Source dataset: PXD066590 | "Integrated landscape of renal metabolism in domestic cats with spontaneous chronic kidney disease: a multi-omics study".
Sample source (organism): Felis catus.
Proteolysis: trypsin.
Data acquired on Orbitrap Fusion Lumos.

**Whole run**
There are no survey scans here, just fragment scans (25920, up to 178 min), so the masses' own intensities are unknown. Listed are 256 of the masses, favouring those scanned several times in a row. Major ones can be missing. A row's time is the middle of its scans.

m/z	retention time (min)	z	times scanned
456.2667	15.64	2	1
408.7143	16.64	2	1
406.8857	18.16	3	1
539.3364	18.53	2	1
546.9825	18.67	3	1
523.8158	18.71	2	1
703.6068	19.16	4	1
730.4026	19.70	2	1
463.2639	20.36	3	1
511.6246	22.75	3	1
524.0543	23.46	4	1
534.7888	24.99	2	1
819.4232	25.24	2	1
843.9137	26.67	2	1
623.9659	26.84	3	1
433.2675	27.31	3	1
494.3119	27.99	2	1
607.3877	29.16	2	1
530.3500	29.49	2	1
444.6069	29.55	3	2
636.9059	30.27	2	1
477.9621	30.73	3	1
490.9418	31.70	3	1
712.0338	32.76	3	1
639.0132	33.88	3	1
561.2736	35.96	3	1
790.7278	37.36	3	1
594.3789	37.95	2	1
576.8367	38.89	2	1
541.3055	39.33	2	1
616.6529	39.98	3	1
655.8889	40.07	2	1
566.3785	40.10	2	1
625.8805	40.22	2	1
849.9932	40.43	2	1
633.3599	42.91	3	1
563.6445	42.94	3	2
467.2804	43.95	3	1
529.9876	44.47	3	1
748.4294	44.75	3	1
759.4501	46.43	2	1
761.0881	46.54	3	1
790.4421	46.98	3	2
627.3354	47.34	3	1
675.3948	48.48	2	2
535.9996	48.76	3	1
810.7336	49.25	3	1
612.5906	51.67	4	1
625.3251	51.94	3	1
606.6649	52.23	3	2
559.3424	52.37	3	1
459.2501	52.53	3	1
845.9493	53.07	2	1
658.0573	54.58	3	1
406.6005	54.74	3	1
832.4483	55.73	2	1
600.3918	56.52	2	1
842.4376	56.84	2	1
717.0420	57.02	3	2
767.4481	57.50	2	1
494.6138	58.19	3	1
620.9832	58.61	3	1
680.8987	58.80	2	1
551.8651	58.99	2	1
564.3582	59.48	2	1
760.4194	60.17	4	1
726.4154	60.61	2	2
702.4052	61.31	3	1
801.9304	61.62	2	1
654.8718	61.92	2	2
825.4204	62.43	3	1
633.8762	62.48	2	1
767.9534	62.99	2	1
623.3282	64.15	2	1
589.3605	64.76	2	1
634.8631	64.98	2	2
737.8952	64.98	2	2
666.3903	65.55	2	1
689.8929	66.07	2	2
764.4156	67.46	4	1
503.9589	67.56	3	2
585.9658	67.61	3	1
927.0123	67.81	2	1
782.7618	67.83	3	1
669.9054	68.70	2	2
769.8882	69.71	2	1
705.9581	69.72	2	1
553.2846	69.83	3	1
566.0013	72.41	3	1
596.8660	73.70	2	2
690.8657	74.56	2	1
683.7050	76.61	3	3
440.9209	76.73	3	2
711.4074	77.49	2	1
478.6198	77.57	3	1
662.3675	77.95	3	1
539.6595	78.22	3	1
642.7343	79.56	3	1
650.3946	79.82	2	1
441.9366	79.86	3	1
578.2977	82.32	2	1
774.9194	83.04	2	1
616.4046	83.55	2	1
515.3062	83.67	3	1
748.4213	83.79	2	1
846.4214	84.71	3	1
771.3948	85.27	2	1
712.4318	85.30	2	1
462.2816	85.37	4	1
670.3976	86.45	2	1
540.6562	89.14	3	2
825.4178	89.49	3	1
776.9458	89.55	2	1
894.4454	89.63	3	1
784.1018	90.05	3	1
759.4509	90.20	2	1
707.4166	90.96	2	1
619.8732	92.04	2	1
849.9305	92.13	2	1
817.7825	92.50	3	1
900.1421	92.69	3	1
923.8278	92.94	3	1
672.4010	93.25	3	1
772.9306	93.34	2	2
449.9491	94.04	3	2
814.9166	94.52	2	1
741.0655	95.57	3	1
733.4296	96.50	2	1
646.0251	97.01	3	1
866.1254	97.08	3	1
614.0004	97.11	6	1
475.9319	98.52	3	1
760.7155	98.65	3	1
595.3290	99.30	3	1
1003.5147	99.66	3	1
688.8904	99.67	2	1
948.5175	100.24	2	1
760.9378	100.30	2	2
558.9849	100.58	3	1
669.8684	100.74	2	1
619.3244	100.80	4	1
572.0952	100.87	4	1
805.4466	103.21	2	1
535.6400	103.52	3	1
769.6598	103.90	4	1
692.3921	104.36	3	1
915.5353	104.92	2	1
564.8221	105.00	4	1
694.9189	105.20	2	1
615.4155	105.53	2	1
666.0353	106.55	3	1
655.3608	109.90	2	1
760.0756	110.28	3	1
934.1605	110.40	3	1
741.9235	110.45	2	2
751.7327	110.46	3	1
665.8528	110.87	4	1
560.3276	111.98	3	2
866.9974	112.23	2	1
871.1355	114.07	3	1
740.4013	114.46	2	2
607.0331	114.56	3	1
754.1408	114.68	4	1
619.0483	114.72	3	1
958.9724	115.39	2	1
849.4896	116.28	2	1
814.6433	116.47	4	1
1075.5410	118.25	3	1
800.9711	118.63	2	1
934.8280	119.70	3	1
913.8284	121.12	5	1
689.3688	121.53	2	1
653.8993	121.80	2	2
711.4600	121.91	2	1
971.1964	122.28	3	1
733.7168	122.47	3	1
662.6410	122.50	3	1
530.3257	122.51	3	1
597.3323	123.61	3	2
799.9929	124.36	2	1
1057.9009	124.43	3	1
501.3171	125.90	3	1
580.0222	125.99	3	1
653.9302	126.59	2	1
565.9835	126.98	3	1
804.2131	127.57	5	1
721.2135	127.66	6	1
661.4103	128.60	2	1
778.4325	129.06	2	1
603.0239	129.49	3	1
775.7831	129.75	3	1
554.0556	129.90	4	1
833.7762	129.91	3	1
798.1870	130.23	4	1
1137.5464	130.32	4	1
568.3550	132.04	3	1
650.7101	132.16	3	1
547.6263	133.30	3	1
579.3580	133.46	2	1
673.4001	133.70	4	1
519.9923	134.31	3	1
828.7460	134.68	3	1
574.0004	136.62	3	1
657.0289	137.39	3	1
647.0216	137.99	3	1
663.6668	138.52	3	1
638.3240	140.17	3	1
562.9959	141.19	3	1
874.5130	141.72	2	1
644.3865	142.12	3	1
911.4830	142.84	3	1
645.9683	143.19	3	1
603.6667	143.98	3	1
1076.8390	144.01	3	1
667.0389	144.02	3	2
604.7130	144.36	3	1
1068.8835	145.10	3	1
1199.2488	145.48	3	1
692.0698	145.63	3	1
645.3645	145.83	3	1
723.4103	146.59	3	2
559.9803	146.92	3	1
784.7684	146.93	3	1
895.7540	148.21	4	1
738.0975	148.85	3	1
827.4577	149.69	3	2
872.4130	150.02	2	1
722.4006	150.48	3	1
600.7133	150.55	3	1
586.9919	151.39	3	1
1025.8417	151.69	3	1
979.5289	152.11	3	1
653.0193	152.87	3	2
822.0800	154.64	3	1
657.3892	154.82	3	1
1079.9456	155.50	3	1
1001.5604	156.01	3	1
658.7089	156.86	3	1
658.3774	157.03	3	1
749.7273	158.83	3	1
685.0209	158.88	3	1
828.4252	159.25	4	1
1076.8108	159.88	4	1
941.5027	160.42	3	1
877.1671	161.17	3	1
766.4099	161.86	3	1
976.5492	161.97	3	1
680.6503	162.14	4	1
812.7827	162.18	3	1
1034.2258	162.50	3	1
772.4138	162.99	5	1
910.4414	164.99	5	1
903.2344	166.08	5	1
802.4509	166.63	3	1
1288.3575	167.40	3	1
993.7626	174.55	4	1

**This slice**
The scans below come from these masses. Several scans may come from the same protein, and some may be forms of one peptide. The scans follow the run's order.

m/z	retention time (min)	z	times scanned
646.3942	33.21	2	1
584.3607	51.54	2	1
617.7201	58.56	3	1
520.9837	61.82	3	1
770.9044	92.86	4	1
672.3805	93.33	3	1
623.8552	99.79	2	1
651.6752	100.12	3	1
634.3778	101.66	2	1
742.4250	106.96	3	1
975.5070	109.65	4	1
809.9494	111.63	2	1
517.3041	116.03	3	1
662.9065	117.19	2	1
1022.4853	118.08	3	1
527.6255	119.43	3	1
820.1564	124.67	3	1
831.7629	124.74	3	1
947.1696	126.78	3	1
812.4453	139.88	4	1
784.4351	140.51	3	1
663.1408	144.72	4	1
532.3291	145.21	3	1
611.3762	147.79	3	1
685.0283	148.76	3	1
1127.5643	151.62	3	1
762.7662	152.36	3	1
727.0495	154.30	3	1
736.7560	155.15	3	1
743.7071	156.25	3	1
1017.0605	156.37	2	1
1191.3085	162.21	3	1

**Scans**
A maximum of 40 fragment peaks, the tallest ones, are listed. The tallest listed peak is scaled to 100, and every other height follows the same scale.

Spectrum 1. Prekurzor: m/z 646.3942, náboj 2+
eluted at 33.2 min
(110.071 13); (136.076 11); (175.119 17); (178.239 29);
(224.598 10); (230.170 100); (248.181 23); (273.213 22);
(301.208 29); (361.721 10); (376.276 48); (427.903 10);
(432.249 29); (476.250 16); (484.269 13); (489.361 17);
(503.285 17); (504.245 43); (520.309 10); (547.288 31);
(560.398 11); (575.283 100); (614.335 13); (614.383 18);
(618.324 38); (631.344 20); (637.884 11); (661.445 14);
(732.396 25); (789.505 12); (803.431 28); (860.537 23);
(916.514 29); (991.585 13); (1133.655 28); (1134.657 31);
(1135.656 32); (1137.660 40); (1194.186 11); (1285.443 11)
Interpreted peaks: {"y1": 376.276, "y2": 489.361, "y3": 560.398, "y4": 661.445, "y5": 789.505, "y6": 860.537, "y7": 991.585, "b1": 301.208, "b2": 432.249, "b3": 503.285, "b4": 631.344, "b5": 732.396, "b6": 803.431, "b7": 916.514, "a1": 273.213, "p-NH3²⁺": 637.884, "whole tag": 230.170}
Peptide call: [+229.1629]-AMAQTAIK[+229.1629] (0.99)
Source protein: CUGBP Elav-like family member 1 (CELF1, A0ABI7Y5U6)

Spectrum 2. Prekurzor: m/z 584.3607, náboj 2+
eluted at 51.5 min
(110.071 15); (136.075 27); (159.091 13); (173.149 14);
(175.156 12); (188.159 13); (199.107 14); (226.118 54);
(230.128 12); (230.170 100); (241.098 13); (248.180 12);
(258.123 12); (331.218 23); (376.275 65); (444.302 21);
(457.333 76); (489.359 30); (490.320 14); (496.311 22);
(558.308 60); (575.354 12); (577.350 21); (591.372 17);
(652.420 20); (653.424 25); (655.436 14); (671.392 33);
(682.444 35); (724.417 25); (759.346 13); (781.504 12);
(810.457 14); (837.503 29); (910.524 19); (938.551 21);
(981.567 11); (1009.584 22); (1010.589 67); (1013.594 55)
Interpreted peaks: none
Peptide call: unassigned

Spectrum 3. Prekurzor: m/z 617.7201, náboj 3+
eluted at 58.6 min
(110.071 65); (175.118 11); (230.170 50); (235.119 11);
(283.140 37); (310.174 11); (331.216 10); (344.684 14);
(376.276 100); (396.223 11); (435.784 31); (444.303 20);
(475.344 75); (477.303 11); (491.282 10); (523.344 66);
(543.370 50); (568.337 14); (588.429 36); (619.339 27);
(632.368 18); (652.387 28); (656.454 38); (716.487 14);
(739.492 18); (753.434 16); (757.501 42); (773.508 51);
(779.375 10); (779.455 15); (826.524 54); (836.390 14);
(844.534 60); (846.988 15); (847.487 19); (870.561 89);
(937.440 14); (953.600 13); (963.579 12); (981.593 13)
Interpreted peaks: {"y1": 376.276, "y2": 475.344, "y3": 588.429, "y4": 716.487, "y5": 773.508, "y6": 870.561, "y6²⁺": 435.784, "b1": 331.216, "b2": 444.303, "b3": 543.370, "b4": 656.454, "b5": 757.501, "b6": 844.534, "b7": 981.593, "b9²⁺": 568.337, "b10²⁺": 632.368, "b5-H2O": 739.492, "b6-H2O": 826.524, "b7-H2O": 963.579, "a7": 953.600, "internal-HP": 235.119, "internal-PGQ": 283.140, "internal-PGQI": 396.223, "Imm-H": 110.071, "whole tag": 230.170}
Peptide call: [+229.1629]-TIVITSHPGQIVK[+229.1629] (0.99)
Source protein: DnaJ heat shock protein family (Hsp40) member A1 (DNAJA1, A0ABI7X9M0)
Apparently also in the isolation window: [+229.1629]-FNQC[+57.0215]GTC[+57.0215]TEFK[+229.1629] [z=3] - b2 491.282, y2 523.344, b3 619.339, y3 652.387, y4 753.434, b4 779.375, b5 836.390, b6 937.440

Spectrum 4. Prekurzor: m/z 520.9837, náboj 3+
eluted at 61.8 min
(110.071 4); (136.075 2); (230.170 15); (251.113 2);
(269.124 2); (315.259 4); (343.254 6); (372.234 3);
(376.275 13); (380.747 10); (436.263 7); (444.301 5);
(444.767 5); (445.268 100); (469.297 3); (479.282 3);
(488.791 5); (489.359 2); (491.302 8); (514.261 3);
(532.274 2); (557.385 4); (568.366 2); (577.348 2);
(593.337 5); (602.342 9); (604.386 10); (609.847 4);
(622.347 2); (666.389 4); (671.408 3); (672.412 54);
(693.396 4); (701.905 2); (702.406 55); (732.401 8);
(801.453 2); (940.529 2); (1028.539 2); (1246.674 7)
Interpreted peaks: {"y1": 376.275, "y2": 491.302, "y3": 604.386, "y4²⁺": 380.747, "y5²⁺": 445.268, "y8²⁺": 609.847, "b1": 343.254, "b2": 444.301, "b3": 557.385, "b4": 672.412, "b5": 801.453, "b6²⁺": 479.282, "b8²⁺": 593.337, "y4-NH3²⁺": 372.234, "y5-H2O²⁺": 436.263, "b6-NH3": 940.529, "a1": 315.259, "internal-LDER": 514.261, "whole tag": 230.170}
Peptide call: [+229.1629]-ITLDERLDK[+229.1629] (0.99)
Source protein: Complement C3 (C3, A0ABI8ASN1)

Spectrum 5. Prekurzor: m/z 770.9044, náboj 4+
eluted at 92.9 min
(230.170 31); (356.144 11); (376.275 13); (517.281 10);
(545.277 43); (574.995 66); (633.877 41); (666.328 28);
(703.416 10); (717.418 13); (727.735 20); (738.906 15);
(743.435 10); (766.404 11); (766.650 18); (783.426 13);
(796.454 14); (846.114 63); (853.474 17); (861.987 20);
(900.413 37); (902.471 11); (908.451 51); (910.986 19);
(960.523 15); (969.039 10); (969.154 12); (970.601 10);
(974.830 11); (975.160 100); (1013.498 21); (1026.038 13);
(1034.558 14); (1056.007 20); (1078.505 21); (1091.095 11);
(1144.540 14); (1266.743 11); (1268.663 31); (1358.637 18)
Interpreted peaks: {"y1": 376.275, "y6": 970.601, "y9": 1266.743, "y9²⁺": 633.877, "y12²⁺": 861.987, "y12³⁺": 574.995, "y14²⁺": 969.039, "y15²⁺": 1034.558, "y16²⁺": 1091.095, "y16³⁺": 727.735, "y19²⁺": 1268.663, "y19³⁺": 846.114, "b3": 545.277, "b6": 900.413, "b7": 1013.498, "b8": 1144.540, "b10": 1358.637, "b16²⁺": 1056.007, "y4-NH3": 743.435, "y10-NH3²⁺": 703.416, "y11-NH3²⁺": 796.454, "y12-NH3²⁺": 853.474, "y13-NH3²⁺": 910.986, "y14-NH3²⁺": 960.523, "y15-NH3²⁺": 1026.038, "a3": 517.281, "p-H2O⁴⁺": 766.404, "p-NH3⁴⁺": 766.650, "internal-EPE": 356.144, "whole tag": 230.170}
Peptide call: [+229.1629]-EGEPEELMVDNWRPAQPLNNRK[+229.1629] (0.90)
Source protein: Carbonic anhydrase (CA2, A0ABI7XXV4)

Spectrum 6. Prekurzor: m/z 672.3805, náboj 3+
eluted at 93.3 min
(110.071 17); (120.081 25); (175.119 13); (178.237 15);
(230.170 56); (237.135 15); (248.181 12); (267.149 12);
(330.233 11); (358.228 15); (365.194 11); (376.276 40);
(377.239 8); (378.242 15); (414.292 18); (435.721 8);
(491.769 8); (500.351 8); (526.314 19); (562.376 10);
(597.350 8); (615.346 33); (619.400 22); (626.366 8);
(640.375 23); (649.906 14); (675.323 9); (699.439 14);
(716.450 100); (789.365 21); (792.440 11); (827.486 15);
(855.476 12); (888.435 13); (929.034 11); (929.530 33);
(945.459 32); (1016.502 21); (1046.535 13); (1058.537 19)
Interpreted peaks: {"y1": 376.276, "y3": 562.376, "y4": 619.400, "y5": 716.450, "b2": 237.135, "b3": 365.194, "b5": 675.323, "b6": 789.365, "b7": 888.435, "b8": 945.459, "b9": 1058.537, "y6-NH3": 827.486, "b7-H2O²⁺": 435.721, "Imm-H": 110.071, "Imm-F": 120.081, "whole tag": 230.170}
Peptide call: VHQYFNVGLIQPGSVK[+229.1629] (0.99)
Source protein: Complement C3 (C3, A0ABI8ASN1)

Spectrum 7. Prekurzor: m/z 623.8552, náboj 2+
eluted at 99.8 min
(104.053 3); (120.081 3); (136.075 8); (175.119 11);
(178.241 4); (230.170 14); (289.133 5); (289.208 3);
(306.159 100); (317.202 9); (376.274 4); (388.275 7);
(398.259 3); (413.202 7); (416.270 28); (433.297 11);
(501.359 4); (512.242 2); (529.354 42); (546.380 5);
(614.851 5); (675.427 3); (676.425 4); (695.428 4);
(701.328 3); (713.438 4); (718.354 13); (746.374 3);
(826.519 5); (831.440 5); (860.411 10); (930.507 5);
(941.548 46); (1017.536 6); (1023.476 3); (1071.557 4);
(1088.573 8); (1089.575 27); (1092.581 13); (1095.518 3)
Interpreted peaks: {"y1": 175.119, "y2": 306.159, "y6": 718.354, "y7": 831.440, "y8": 930.507, "b1": 317.202, "b2": 416.270, "b3": 529.354, "b5": 713.438, "b6": 826.519, "b7": 941.548, "y2-NH3": 289.133, "y6-NH3": 701.328, "b2-H2O": 398.259, "b5-H2O": 695.428, "a1": 289.208, "a2": 388.275, "a3": 501.359, "p-H2O²⁺": 614.851, "internal-PSLD": 413.202, "Imm-M": 104.053, "whole tag": 230.170}
Peptide call: [+229.1629]-SVLPSLDMR (0.99)
Source protein: D-amino-acid oxidase (DAO, A0ABI8ACL7)

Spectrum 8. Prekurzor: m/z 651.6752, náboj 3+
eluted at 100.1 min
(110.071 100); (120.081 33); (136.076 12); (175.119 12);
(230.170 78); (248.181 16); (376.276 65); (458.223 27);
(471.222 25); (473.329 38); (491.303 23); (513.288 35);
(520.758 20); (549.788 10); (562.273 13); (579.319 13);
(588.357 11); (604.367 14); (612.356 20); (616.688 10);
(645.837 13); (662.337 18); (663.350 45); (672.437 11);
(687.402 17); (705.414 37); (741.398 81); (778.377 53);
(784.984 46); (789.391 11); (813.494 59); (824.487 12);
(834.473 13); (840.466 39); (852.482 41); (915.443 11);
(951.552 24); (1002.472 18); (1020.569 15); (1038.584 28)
Interpreted peaks: {"y1": 376.276, "y2": 491.303, "y4": 663.350, "y5": 778.377, "y6": 915.443, "y6²⁺": 458.223, "y7": 1002.472, "b3": 604.367, "b4": 705.414, "b5": 852.482, "b6": 951.552, "b7": 1038.584, "b9²⁺": 645.837, "b4-H2O": 687.402, "b5-H2O": 834.473, "b7-H2O": 1020.569, "b8-H2O²⁺": 579.319, "a5": 824.487, "Imm-H": 110.071, "Imm-F": 120.081, "whole tag": 230.170}
Peptide call: [+229.1629]-FNLTFVSHDGDDK[+229.1629] (0.99)
Source protein: threonine--tRNA ligase (TARS1, A0ABI7Z6J8)

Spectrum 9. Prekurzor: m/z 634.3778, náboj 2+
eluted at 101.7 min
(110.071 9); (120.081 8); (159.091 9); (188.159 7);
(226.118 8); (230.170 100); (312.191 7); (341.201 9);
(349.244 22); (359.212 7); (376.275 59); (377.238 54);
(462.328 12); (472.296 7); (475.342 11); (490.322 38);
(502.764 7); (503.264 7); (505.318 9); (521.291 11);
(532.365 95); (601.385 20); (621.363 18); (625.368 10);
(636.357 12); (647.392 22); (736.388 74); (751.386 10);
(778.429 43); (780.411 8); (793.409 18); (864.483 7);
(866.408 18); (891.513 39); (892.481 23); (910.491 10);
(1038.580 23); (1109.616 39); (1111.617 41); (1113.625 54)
Interpreted peaks: {"y1": 376.275, "y2": 475.342, "y3": 532.365, "y4": 647.392, "y5": 778.429, "y6": 891.513, "b1": 377.238, "b2": 490.322, "b3": 621.363, "b4": 736.388, "b5": 793.409, "b6": 892.481, "a1": 349.244, "a2": 462.328, "a6": 864.483, "p-H2O²⁺": 625.368, "Imm-F": 120.081, "whole tag": 230.170}
Peptide call: [+229.1629]-FIMDGVK[+229.1629] (0.99)
Source protein: Complement C3 (C3, A0ABI8ASN1)

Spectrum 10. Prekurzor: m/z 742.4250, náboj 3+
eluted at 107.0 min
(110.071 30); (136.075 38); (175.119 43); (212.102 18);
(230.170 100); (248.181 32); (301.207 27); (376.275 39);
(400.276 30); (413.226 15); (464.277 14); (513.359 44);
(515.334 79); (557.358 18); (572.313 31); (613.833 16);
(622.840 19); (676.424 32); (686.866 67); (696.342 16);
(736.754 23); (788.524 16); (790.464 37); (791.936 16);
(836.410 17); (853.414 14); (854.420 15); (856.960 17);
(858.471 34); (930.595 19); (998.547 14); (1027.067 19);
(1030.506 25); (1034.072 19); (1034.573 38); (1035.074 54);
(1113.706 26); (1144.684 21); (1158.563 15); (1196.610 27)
Interpreted peaks: {"y1": 175.119, "y6": 930.595, "y7²⁺": 515.334, "y8": 1144.684, "y12²⁺": 856.960, "b1": 301.207, "b2": 400.276, "b3": 513.359, "b4": 676.424, "b5": 790.464, "b8": 1196.610, "p-NH3³⁺": 736.754, "Imm-Y": 136.075, "whole tag": 230.170}
Peptide call: [+229.1629]-AVLYNYQDVGELK[+229.1629]VR (0.99)
Source protein: Complement C3 (C3, A0ABI8ASN1)

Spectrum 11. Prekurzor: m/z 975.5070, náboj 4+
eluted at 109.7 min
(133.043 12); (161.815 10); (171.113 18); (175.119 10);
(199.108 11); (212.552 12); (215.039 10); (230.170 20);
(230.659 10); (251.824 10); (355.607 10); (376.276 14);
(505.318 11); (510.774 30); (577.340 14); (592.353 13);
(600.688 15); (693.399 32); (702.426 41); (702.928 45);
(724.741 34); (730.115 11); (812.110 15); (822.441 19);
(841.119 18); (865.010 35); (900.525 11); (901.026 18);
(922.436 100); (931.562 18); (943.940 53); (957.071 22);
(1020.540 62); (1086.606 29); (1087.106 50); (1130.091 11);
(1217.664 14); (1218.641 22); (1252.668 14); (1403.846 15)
Interpreted peaks: {"y1": 376.276, "y2": 505.318, "y3": 592.353, "y4": 693.399, "y5": 822.441, "y7": 1020.540, "y7²⁺": 510.774, "y9": 1218.641, "b5": 931.562, "b7": 1403.846, "b7²⁺": 702.426, "b10²⁺": 865.010, "b11²⁺": 900.525, "b11³⁺": 600.688, "b12²⁺": 957.071, "b15²⁺": 1086.606, "b15³⁺": 724.741, "b17²⁺": 1217.664, "b17³⁺": 812.110, "b18³⁺": 841.119, "b18-NH3²⁺": 1252.668, "internal-PT-CO": 171.113, "internal-PT": 199.108, "Imm-C(cam)": 133.043, "whole tag": 230.170, "b7²⁺ M+1": 702.928, "b11²⁺ M+1": 901.026, "b15²⁺ M+1": 1087.106}
Peptide call: [+229.1629]-K[+229.1629]SAADK[+229.1629]DPIDALSGDFDSC[+57.0215]PTPTETSEK[+229.1629] (0.99)
Source protein: Calpastatin (CAST, A0ABI7WUM1)

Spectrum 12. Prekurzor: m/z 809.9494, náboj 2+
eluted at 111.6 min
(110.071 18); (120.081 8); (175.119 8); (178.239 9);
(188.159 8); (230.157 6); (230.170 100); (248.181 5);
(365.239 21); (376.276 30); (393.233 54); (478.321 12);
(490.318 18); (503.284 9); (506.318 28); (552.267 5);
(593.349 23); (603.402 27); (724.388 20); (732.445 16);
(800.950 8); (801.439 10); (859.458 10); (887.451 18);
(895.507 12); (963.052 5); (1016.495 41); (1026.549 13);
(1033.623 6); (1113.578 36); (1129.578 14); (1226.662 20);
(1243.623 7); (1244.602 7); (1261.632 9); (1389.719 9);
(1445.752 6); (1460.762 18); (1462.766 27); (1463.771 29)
Interpreted peaks: {"y1": 376.276, "y2": 490.318, "y3": 603.402, "y4": 732.445, "y5": 895.507, "y6": 1026.549, "y7": 1113.578, "y8": 1226.662, "b1": 393.233, "b2": 506.318, "b3": 593.349, "b4": 724.388, "b5": 887.451, "b6": 1016.495, "b7": 1129.578, "b8": 1243.623, "a1": 365.239, "a2": 478.321, "a5": 859.458, "p-H2O²⁺": 800.950, "p-NH3²⁺": 801.439, "whole tag": 230.170}
Peptide call: [+229.1629]-YISMYELNK[+229.1629] (0.99)
Source protein: a variant or close relative of Complement C3 (C3, A0ABI8ASN1)

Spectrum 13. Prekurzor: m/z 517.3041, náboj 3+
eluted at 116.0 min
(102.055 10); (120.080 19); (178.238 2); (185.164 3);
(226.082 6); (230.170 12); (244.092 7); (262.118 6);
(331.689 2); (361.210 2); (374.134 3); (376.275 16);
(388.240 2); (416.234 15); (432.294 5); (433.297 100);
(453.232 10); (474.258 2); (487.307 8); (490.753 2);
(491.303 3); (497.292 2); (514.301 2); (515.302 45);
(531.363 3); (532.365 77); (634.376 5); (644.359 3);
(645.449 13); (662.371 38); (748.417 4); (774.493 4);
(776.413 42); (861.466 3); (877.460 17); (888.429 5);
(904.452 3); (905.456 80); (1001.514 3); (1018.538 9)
Interpreted peaks: {"y1": 376.275, "y2": 433.297, "y3": 532.365, "y4": 645.449, "y5": 774.493, "b2": 416.234, "b3": 515.302, "b4": 662.371, "b5": 776.413, "b6": 905.456, "b7": 1018.538, "b3-H2O": 497.292, "b4-H2O": 644.359, "b6-NH3": 888.429, "b7-NH3": 1001.514, "a2": 388.240, "a3": 487.307, "a4": 634.376, "a5": 748.417, "a6": 877.460, "internal-NE-H2O": 226.082, "internal-NE": 244.092, "internal-FN": 262.118, "Imm-E": 102.055, "Imm-F": 120.080, "whole tag": 230.170}
Peptide call: [+229.1629]-GEVFNELVGK[+229.1629] (0.99)
Source protein: Integrin beta-1 (ITGB1, P53713)

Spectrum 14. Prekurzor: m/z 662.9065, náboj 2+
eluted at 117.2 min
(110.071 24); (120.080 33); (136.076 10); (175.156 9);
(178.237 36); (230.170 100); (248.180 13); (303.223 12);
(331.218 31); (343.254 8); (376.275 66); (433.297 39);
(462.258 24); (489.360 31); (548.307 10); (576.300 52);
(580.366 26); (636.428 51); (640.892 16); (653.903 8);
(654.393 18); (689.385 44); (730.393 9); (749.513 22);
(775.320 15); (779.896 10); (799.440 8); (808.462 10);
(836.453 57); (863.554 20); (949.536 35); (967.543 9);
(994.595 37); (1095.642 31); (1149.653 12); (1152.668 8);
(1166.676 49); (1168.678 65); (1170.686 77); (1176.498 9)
Interpreted peaks: {"y1": 376.275, "y2": 489.360, "y3": 636.428, "y4": 749.513, "y5": 863.554, "y6": 994.595, "b1": 331.218, "b2": 462.258, "b3": 576.300, "b4": 689.385, "b5": 836.453, "b6": 949.536, "a1": 303.223, "a3": 548.307, "a5": 808.462, "p-H2O²⁺": 653.903, "p-NH3²⁺": 654.393, "Imm-F": 120.080, "whole tag": 230.170}
Peptide call: [+229.1629]-TMNIFLK[+229.1629] (0.99)
Source protein: Complement C3 (C3, A0ABI8ASN1)

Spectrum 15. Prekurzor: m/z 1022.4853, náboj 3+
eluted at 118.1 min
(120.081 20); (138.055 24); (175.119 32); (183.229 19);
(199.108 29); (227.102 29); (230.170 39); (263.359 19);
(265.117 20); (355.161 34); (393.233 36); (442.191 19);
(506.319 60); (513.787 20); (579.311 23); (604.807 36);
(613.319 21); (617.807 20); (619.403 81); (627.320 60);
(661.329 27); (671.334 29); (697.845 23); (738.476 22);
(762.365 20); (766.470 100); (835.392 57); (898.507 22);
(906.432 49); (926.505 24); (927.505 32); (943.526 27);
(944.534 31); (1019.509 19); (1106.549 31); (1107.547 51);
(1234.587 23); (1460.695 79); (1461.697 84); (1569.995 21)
Interpreted peaks: none
Peptide call: unknown

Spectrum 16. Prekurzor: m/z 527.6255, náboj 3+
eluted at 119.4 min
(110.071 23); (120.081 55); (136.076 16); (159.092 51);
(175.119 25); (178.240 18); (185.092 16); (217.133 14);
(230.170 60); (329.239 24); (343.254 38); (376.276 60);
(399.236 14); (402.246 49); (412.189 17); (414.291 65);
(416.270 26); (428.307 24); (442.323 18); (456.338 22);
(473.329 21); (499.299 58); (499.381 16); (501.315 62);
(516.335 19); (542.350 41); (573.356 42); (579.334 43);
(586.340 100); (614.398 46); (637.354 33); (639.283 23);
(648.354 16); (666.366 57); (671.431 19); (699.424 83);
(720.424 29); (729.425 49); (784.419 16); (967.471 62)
Interpreted peaks: {"y1": 175.119, "y3": 402.246, "y4": 501.315, "y5": 614.398, "y6": 729.425, "b2": 416.270, "b3": 579.334, "b4": 666.366, "b6": 967.471, "b4-H2O": 648.354, "Imm-Y": 136.076, "Imm-W": 159.092, "whole tag": 230.170}
Peptide call: [+229.1629]-SVYSWDIVVQR (0.98)
Source protein: Eukaryotic translation initiation factor 3 subunit D (EIF3D, A0ABI8AAD7)

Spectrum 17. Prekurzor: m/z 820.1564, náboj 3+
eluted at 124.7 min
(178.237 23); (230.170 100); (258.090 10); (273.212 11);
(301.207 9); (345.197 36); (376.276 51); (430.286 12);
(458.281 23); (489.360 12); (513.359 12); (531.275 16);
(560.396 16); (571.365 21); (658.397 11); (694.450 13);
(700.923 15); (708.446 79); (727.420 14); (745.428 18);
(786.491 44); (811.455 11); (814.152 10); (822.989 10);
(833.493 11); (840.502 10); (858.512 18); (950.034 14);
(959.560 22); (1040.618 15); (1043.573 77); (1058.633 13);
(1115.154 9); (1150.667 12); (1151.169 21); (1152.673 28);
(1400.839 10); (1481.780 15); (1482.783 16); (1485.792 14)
Interpreted peaks: {"y1": 376.276, "y2": 489.360, "y3": 560.396, "y5": 786.491, "y7": 1043.573, "y8": 1400.839, "y8²⁺": 700.923, "b1": 345.197, "b2": 458.281, "b3": 571.365, "b4": 658.397, "b5": 745.428, "b6": 858.512, "b7": 959.560, "b8": 1058.633, "b9²⁺": 708.446, "b13²⁺": 950.034, "b5-H2O": 727.420, "b6-H2O": 840.502, "b8-H2O": 1040.618, "a2": 430.286, "p-H2O³⁺": 814.152, "internal-PC[+57.0215]": 258.090, "whole tag": 230.170}
Peptide call: [+229.1629]-DILSSITVK[+229.1629]PC[+57.0215]PEAIK[+229.1629] (0.99)
Source protein: CD9 antigen (CD9, P40239)

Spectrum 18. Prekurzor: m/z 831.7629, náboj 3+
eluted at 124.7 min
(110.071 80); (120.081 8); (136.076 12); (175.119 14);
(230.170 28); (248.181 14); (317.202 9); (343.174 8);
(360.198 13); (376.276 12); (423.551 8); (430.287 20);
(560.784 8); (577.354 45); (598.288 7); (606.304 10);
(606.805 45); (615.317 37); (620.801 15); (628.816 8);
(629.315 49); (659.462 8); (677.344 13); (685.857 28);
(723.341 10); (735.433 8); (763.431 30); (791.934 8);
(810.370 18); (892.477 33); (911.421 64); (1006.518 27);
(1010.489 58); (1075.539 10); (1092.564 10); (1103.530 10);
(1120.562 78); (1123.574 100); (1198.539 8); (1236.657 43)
Interpreted peaks: {"y1": 175.119, "y3": 360.198, "y6": 723.341, "y7": 810.370, "y8": 911.421, "y9": 1010.489, "y10": 1123.574, "y11": 1236.657, "b1": 317.202, "b2": 430.287, "b3": 577.354, "b4": 763.431, "b5": 892.477, "b6": 1006.518, "b7": 1120.562, "b8²⁺": 629.315, "b9²⁺": 685.857, "b11²⁺": 791.934, "y3-NH3": 343.174, "b7-NH3": 1103.530, "b8-NH3²⁺": 620.801, "b9-NH3²⁺": 677.344, "a7": 1092.564, "Imm-H": 110.071, "Imm-F": 120.081, "Imm-Y": 136.076, "whole tag": 230.170}
Peptide call: [+229.1629]-SLFWENNHLLVTSYAENAR (0.99)
Source protein: ADP-ribosyl cyclase/cyclic ADP-ribose hydrolase (BST1, A0ABI7YJ19)

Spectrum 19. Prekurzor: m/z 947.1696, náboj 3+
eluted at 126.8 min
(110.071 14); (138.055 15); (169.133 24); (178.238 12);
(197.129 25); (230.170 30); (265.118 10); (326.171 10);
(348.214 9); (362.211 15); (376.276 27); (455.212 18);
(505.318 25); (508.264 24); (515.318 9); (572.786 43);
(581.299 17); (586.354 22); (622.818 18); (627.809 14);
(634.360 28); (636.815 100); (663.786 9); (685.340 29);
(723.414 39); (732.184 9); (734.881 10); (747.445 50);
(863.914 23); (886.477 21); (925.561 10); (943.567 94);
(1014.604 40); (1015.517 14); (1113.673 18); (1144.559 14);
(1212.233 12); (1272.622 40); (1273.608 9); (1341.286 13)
Interpreted peaks: {"y1": 376.276, "y2": 505.318, "y3": 634.360, "y4": 747.445, "y6": 943.567, "y7": 1014.604, "y8": 1113.673, "b2": 515.318, "b3": 586.354, "b4": 723.414, "b4²⁺": 362.211, "b5": 886.477, "b6": 1015.517, "b6²⁺": 508.264, "b7": 1144.559, "b7²⁺": 572.786, "b8": 1272.622, "b8²⁺": 636.815, "b9²⁺": 685.340, "b10²⁺": 734.881, "b12²⁺": 863.914, "y6-H2O": 925.561, "b8-H2O²⁺": 627.809, "internal-PV-CO": 169.133, "internal-PV": 197.129, "internal-PVE": 326.171, "internal-PVEE": 455.212, "Imm-H": 110.071, "whole tag": 230.170}
Peptide call: [+229.1629]-VWAHYEEQPVEEVAPVLEEK[+229.1629] (0.99)
Source protein: Staphylococcal nuclease domain-containing protein (SND1, A0ABI7WSD9)

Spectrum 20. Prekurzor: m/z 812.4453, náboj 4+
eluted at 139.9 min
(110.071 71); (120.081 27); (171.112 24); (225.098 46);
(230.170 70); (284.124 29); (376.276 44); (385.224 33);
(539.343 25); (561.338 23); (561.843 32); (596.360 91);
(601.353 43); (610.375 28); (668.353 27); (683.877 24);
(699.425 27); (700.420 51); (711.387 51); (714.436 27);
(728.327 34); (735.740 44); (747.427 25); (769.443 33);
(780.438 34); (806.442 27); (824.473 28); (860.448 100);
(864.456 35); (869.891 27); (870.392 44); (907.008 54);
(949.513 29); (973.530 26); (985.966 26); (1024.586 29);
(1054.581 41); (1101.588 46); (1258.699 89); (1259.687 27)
Interpreted peaks: {"y1": 376.276, "y2": 539.343, "y3": 596.360, "y4": 711.387, "y5": 824.473, "y7": 1024.586, "y9": 1258.699, "y15²⁺": 907.008, "b4": 601.353, "b5": 700.420, "b6": 860.448, "b7": 973.530, "b8": 1101.588, "b22-H2O²⁺": 1259.687, "internal-VA": 171.112, "internal-HS": 225.098, "Imm-H": 110.071, "whole tag": 230.170}
Peptide call: [+229.1629]-NVASVC[+57.0215]LQIGYPTVASVPHSIIN[+0.9840]GYK[+229.1629] (0.99)
Source protein: Large ribosomal subunit protein uL10 (RPLP0, A0ABI7ZXW2)

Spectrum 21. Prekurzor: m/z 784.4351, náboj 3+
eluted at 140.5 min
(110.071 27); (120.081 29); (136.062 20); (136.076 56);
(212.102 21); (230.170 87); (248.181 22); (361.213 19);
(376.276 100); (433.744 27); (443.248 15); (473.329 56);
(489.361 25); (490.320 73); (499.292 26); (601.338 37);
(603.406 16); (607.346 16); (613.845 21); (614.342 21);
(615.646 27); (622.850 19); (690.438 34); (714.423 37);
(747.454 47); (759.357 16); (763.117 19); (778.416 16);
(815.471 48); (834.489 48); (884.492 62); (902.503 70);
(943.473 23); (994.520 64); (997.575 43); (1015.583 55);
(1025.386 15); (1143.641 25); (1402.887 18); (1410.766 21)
Interpreted peaks: {"y1": 376.276, "y2": 490.320, "y3": 603.406, "y4": 690.438, "y5": 747.454, "y6": 834.489, "y7": 994.520, "b3": 601.338, "b4": 714.423, "b5": 815.471, "b6": 902.503, "b7": 1015.583, "b8": 1143.641, "b6-H2O": 884.492, "b7-H2O": 997.575, "whole tag": 230.170}
Peptide call: [+229.1629]-LEELTSLQTLC[+57.0215]SGSINK[+229.1629] (0.99)
Source protein: Transmembrane protein 120B (TMEM120B, A0ABI7Z250)

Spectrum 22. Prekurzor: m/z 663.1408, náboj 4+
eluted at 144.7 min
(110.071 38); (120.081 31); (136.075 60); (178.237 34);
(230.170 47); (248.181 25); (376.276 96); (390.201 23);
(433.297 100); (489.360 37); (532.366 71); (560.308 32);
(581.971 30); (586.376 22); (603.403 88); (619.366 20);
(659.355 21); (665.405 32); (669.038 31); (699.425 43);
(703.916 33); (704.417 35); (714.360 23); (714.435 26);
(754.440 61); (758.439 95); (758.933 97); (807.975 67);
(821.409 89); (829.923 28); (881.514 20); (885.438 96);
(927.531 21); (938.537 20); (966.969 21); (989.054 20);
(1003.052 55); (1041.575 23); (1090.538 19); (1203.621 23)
Relative to scan 13, this peptide measures about 1099.64 Da heavier. Recurring here: scan 13's y1, y2 and y3.
Interpreted peaks: {"y1": 376.276, "y2": 433.297, "y3": 532.366, "b8²⁺": 665.405, "b10²⁺": 758.439, "b11²⁺": 807.975, "b12²⁺": 881.514, "b13²⁺": 938.537, "b14²⁺": 1003.052, "internal-DK[+229.1629]GE": 659.355, "Imm-F": 120.081, "whole tag": 230.170}
Peptide call: [+229.1629]-NVLSLTDK[+229.1629]GEVFNELVGK[+229.1629] (0.99)
Source protein: Integrin beta-1 (ITGB1, P53713)

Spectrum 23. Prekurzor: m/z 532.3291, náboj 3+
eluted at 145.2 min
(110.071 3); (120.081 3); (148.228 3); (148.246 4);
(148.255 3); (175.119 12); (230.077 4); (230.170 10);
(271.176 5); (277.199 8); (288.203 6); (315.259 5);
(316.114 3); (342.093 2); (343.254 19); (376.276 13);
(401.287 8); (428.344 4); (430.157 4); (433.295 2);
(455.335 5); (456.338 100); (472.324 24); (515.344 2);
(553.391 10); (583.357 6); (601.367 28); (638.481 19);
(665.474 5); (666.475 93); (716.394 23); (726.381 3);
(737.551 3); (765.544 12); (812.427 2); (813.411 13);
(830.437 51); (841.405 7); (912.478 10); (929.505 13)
Interpreted peaks: {"y1": 175.119, "y2": 288.203, "y3": 401.287, "y4": 472.324, "y5": 601.367, "y6": 716.394, "y7": 830.437, "y8": 929.505, "b1": 343.254, "b2": 456.338, "b3": 553.391, "b4": 666.475, "b5": 765.544, "y2-NH3": 271.176, "y5-H2O": 583.357, "y7-H2O": 812.427, "y7-NH3": 813.411, "y8-NH3": 912.478, "a1": 315.259, "a2": 428.344, "a4": 638.481, "a5": 737.551, "internal-ND": 230.077, "internal-DEA": 316.114, "internal-NDEA": 430.157, "whole tag": 230.170}
Peptide call: [+229.1629]-LLPLVNDEALIR (0.99)
Source protein: Alpha-1,4 glucan phosphorylase (PYGL, A0ABI7VWS2)

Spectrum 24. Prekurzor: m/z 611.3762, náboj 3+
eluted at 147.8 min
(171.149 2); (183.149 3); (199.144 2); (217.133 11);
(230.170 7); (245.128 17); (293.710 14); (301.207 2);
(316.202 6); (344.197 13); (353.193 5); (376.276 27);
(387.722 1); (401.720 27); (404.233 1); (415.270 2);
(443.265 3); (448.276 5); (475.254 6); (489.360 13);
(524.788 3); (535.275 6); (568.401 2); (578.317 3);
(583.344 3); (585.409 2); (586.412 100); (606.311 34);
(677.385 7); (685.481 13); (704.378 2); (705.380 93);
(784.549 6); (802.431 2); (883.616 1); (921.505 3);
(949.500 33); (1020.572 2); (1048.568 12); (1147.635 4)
Interpreted peaks: {"y1": 376.276, "y2": 489.360, "y3": 586.412, "y3²⁺": 293.710, "y4": 685.481, "y5": 784.549, "y6": 883.616, "b2": 404.233, "b3": 535.275, "b4": 606.311, "b5": 705.380, "b6": 802.431, "b7": 949.500, "b8": 1048.568, "b9": 1147.635, "y3-H2O": 568.401, "a4": 578.317, "a5": 677.385, "a7": 921.505, "a8": 1020.572, "internal-VV-CO": 171.149, "internal-VV": 199.144, "internal-PF-CO": 217.133, "internal-PF": 245.128, "internal-VPF": 344.197, "internal-VPFV": 443.265, "whole tag": 230.170}
Peptide call: [+229.1629]-SSMAVPFVVVPLK[+229.1629] (0.99)
Source protein: Complement C3 (C3, A0ABI8ASN1)

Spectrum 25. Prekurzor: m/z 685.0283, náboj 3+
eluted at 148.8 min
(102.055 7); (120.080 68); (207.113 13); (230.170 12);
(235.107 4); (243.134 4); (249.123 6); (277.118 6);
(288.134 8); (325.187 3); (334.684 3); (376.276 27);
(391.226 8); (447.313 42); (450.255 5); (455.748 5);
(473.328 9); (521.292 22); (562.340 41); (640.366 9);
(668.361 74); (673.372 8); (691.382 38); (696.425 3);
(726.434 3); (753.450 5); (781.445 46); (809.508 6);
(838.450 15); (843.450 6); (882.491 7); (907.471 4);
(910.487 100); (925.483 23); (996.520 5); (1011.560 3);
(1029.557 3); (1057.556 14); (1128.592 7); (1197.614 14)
Interpreted peaks: {"y1": 376.276, "y2": 447.313, "y3": 562.340, "y4": 691.382, "y5": 838.450, "y6": 925.483, "y7": 996.520, "b2": 450.255, "b3": 521.292, "b4": 668.361, "b5": 781.445, "b6": 910.487, "b7": 1057.556, "b8": 1128.592, "y4-H2O": 673.372, "y6-H2O": 907.471, "b9-H2O": 1197.614, "a4": 640.366, "a5": 753.450, "a6": 882.491, "a7": 1029.557, "internal-YA-CO": 207.113, "internal-YA": 235.107, "internal-IE": 243.134, "internal-EF-CO": 249.123, "internal-EF": 277.118, "Imm-E": 102.055, "Imm-F": 120.080, "whole tag": 230.170}
Peptide call: [+229.1629]-GYAFIEFASFEDAK[+229.1629] (0.99)
Source protein: Nucleolin (NCL, A0ABI7ZIZ4)

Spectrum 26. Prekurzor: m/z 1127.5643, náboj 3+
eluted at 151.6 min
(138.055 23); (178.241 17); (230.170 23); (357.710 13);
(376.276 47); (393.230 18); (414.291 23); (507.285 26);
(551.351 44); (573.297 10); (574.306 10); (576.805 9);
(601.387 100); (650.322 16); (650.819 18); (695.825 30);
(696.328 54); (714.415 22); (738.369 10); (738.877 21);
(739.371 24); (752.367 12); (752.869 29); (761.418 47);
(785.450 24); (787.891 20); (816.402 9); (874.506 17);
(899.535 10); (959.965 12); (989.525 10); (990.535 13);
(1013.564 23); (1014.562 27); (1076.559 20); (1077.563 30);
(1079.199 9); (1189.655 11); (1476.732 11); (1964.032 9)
Interpreted peaks: {"y1": 376.276, "y3": 601.387, "y4": 761.418, "y5": 874.506, "y6": 989.525, "y7": 1076.559, "y8": 1189.655, "b2": 414.291, "b3": 551.351, "b4": 714.415, "b4²⁺": 357.710, "b5": 785.450, "b5²⁺": 393.230, "b7": 1013.564, "b7²⁺": 507.285, "b10²⁺": 695.825, "b11²⁺": 752.367, "b12²⁺": 787.891, "b13²⁺": 816.402, "whole tag": 230.170, "b7 M+1": 1014.562}
Peptide call: [+229.1629]-AIHYALDC[+57.0215]C[+57.0215]GLAGGVEQFISDIC[+57.0215]PQK[+229.1629] (0.99)
Source protein: CD9 antigen (CD9, P40239)

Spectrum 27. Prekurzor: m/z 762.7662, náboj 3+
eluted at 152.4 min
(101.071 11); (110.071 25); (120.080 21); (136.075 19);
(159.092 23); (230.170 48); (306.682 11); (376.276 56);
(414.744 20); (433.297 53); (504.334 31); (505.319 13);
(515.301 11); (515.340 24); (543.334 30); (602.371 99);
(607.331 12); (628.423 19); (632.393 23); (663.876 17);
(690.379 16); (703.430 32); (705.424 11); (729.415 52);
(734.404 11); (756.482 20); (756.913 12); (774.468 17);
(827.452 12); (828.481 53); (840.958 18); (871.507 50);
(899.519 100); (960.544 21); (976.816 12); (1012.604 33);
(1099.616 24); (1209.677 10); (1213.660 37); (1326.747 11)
Interpreted peaks: {"y1": 376.276, "y2": 433.297, "y3": 504.334, "y4": 632.393, "y5": 703.430, "y6": 774.468, "y7": 960.544, "b3": 515.340, "b4": 628.423, "b5": 756.482, "b6": 871.507, "b8": 1099.616, "b9": 1213.660, "b10": 1326.747, "Imm-Q": 101.071, "Imm-W": 159.092, "whole tag": 230.170}
Peptide call: [+229.1629]-ALTLQDLDNIWAAQAGK[+229.1629] (0.99)
Source protein: ubiquitinyl hydrolase 1 (USP9X, A0ABI7VT63)

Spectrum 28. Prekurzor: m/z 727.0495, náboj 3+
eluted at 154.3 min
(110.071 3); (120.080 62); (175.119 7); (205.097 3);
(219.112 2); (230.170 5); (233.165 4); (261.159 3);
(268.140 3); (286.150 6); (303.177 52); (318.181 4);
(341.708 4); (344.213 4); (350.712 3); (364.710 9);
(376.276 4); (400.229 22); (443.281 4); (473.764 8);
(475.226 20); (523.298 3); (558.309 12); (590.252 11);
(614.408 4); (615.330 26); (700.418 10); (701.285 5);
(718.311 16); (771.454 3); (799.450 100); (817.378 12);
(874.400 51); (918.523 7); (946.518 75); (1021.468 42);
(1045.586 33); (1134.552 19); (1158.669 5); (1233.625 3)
Interpreted peaks: {"y1": 175.119, "y2": 303.177, "y4": 475.226, "y5": 590.252, "y6": 718.311, "y7": 817.378, "y8": 874.400, "y9": 1021.468, "y10": 1134.552, "y11": 1233.625, "b1": 344.213, "b2": 443.281, "b3": 558.309, "b4": 615.330, "b6": 799.450, "b7": 946.518, "b8": 1045.586, "b9": 1158.669, "y2-NH3": 286.150, "y6-NH3": 701.285, "a6": 771.454, "a7": 918.523, "internal-FG": 205.097, "internal-AF": 219.112, "internal-IF-CO": 233.165, "internal-IF": 261.159, "internal-AFV": 318.181, "Imm-F": 120.080, "whole tag": 230.170}
Peptide call: [+229.1629]-NVDGIAFVIFGVQDGDQR (0.99)
Source protein: Complement C3 (C3, A0ABI8ASN1)

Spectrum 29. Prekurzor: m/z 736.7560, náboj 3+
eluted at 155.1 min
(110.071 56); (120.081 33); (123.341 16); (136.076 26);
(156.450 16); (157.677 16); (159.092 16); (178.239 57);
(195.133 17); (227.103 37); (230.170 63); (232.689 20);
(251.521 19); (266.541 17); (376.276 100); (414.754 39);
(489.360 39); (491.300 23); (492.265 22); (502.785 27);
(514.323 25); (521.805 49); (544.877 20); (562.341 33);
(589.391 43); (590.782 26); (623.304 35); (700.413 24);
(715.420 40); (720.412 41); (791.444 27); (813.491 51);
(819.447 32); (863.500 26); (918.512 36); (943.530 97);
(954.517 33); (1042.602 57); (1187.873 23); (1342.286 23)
Interpreted peaks: {"y1": 376.276, "y2": 491.300, "y3": 562.341, "y5": 720.412, "y6": 791.444, "y7": 954.517, "b5": 715.420, "b7": 943.530, "b8": 1042.602, "Imm-Y": 136.076, "whole tag": 230.170}
Peptide call: [+229.1629]-VTEGVLDVIVYASAADK[+229.1629] (0.99)
Source protein: RNA-binding protein 47 (RBM47, A0ABI7YPA3)

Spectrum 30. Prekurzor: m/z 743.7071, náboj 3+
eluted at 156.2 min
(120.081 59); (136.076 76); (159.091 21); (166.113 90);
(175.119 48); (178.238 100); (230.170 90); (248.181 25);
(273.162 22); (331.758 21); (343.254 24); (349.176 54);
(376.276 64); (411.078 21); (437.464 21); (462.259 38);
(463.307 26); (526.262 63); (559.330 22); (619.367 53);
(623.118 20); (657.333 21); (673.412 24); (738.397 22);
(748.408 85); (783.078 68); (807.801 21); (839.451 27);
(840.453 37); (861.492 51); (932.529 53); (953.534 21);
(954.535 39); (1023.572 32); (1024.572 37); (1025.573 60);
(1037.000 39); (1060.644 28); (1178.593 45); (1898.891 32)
Interpreted peaks: {"y1": 175.119, "y2²⁺": 166.113, "y4²⁺": 273.162, "y8²⁺": 526.262, "b1": 343.254, "b3": 619.367, "b4": 748.408, "b5": 861.492, "b6": 932.529, "b8": 1178.593, "b14": 1898.891, "y5-NH3": 657.333, "Imm-F": 120.081, "Imm-Y": 136.076, "whole tag": 230.170}
Peptide call: [+229.1629]-LFEELAMDVYDEVDRR (0.99)
Source protein: Arf-GAP domain-containing protein (GIT1, A0ABI8ABX5)

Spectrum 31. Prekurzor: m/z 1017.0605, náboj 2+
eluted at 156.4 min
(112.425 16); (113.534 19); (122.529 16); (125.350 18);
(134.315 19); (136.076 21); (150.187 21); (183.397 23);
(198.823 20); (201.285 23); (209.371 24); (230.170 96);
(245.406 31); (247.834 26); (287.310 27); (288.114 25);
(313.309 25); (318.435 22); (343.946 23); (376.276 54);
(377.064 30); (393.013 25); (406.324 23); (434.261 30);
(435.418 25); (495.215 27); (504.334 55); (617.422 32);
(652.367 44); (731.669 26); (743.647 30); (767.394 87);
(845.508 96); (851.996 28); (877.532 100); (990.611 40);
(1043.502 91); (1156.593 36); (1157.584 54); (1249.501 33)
Interpreted peaks: {"y1": 376.276, "y2": 504.334, "y3": 617.422, "y5": 877.532, "y6": 990.611, "b2": 434.261, "b4": 652.367, "b5": 767.394, "b7": 1043.502, "b8": 1156.593, "Imm-Y": 136.076, "whole tag": 230.170}
Peptide call: [+229.1629]-GFFADFEIPYLQK[+229.1629] (0.99)
Source protein: ADP-ribosyl cyclase/cyclic ADP-ribose hydrolase (BST1, A0ABI7YJ19)

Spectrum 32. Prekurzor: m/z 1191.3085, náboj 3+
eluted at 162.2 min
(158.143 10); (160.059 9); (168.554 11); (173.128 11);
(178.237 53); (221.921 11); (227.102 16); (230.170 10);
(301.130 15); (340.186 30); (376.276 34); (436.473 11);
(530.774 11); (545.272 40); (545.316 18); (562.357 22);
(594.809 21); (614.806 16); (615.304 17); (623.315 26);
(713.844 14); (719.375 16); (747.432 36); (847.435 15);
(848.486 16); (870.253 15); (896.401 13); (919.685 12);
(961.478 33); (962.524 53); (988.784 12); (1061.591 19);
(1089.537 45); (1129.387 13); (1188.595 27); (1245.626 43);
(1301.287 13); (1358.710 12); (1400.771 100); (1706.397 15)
Interpreted peaks: {"y1": 376.276, "y2": 562.357, "y4": 747.432, "y5": 848.486, "y6": 962.524, "y7": 1061.591, "y10": 1400.771, "b3": 545.316, "b5": 719.375, "b6": 847.435, "b7": 961.478, "b8": 1089.537, "b9": 1188.595, "b10": 1245.626, "b11": 1358.710, "internal-PE": 227.102, "internal-WN": 301.130, "internal-IPE": 340.186, "whole tag": 230.170}
Peptide call: [+229.1629]-DSLSSQNQVGILSLSWNIPELVNTGQWK[+229.1629] (0.99)
Source protein: Complement C3 (C3, A0ABI8ASN1)

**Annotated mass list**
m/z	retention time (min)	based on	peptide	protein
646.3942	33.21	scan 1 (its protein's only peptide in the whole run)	[+229.1629]-AMAQTAIK[+229.1629]	CELF1 (rests on one peptide)
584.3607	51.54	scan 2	unassigned	-
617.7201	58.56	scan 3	[+229.1629]-TIVITSHPGQIVK[+229.1629]	DNAJA1
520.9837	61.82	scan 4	[+229.1629]-ITLDERLDK[+229.1629]	Complement C3 (A0ABI8ASN1)
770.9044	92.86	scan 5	[+229.1629]-EGEPEELMVDNWRPAQPLNNRK[+229.1629]	CA2
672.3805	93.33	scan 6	VHQYFNVGLIQPGSVK[+229.1629]	Complement C3 (A0ABI8ASN1)
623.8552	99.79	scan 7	[+229.1629]-SVLPSLDMR	DAO
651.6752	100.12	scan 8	[+229.1629]-FNLTFVSHDGDDK[+229.1629]	TARS1
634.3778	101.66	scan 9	[+229.1629]-FIMDGVK[+229.1629]	Complement C3 (A0ABI8ASN1)
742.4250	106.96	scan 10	[+229.1629]-AVLYNYQDVGELK[+229.1629]VR	Complement C3 (A0ABI8ASN1)
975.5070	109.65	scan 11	[+229.1629]-K[+229.1629]SAADK[+229.1629]DPIDALSGDFDSC[+57.0215]PTPTETSEK[+229.1629]	CAST
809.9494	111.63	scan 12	[+229.1629]-YISMYELNK[+229.1629]	a variant or close relative of Complement C3 (A0ABI8ASN1)
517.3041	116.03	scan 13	[+229.1629]-GEVFNELVGK[+229.1629]	ITGB1
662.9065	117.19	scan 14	[+229.1629]-TMNIFLK[+229.1629]	Complement C3 (A0ABI8ASN1)
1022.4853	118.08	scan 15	unassigned	-
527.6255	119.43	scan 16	[+229.1629]-SVYSWDIVVQR	EIF3D
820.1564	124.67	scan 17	[+229.1629]-DILSSITVK[+229.1629]PC[+57.0215]PEAIK[+229.1629]	CD9
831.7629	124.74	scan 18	[+229.1629]-SLFWENNHLLVTSYAENAR	BST1
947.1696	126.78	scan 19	[+229.1629]-VWAHYEEQPVEEVAPVLEEK[+229.1629]	SND1
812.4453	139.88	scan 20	[+229.1629]-NVASVC[+57.0215]LQIGYPTVASVPHSIIN[+0.9840]GYK[+229.1629]	RPLP0
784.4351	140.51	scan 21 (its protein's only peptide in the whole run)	[+229.1629]-LEELTSLQTLC[+57.0215]SGSINK[+229.1629]	TMEM120B (rests on one peptide)
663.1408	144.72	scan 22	[+229.1629]-NVLSLTDK[+229.1629]GEVFNELVGK[+229.1629]	ITGB1
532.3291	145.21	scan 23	[+229.1629]-LLPLVNDEALIR	PYGL
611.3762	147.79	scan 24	[+229.1629]-SSMAVPFVVVPLK[+229.1629]	Complement C3 (A0ABI8ASN1)
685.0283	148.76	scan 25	[+229.1629]-GYAFIEFASFEDAK[+229.1629]	NCL
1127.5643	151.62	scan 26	[+229.1629]-AIHYALDC[+57.0215]C[+57.0215]GLAGGVEQFISDIC[+57.0215]PQK[+229.1629]	CD9
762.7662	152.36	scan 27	[+229.1629]-ALTLQDLDNIWAAQAGK[+229.1629]	USP9X
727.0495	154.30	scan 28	[+229.1629]-NVDGIAFVIFGVQDGDQR	Complement C3 (A0ABI8ASN1)
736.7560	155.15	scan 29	[+229.1629]-VTEGVLDVIVYASAADK[+229.1629]	RBM47
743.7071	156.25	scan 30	[+229.1629]-LFEELAMDVYDEVDRR	GIT1
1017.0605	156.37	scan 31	[+229.1629]-GFFADFEIPYLQK[+229.1629]	BST1
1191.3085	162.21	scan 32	[+229.1629]-DSLSSQNQVGILSLSWNIPELVNTGQWK[+229.1629]	Complement C3 (A0ABI8ASN1)

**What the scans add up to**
- Scans 4, 6, 9, 10, 12, 14, 24, 28 and 32: 9 peptides of Complement C3 (C3, A0ABI8ASN1) or of its close relatives.
- Scans 13 and 22: 2 peptides of Integrin beta-1 (ITGB1, P53713). These scans cover residues 221-238 of its 798 residues.
- Scans 17 and 26: 2 peptides of CD9 antigen (CD9, P40239). These scans cover residues 143-184 of its 226 residues.
- Scans 18 and 31: 2 peptides of ADP-ribosyl cyclase/cyclic ADP-ribose hydrolase (BST1, A0ABI7YJ19). These scans cover residues 101-119 and 199-211 of its 313 residues.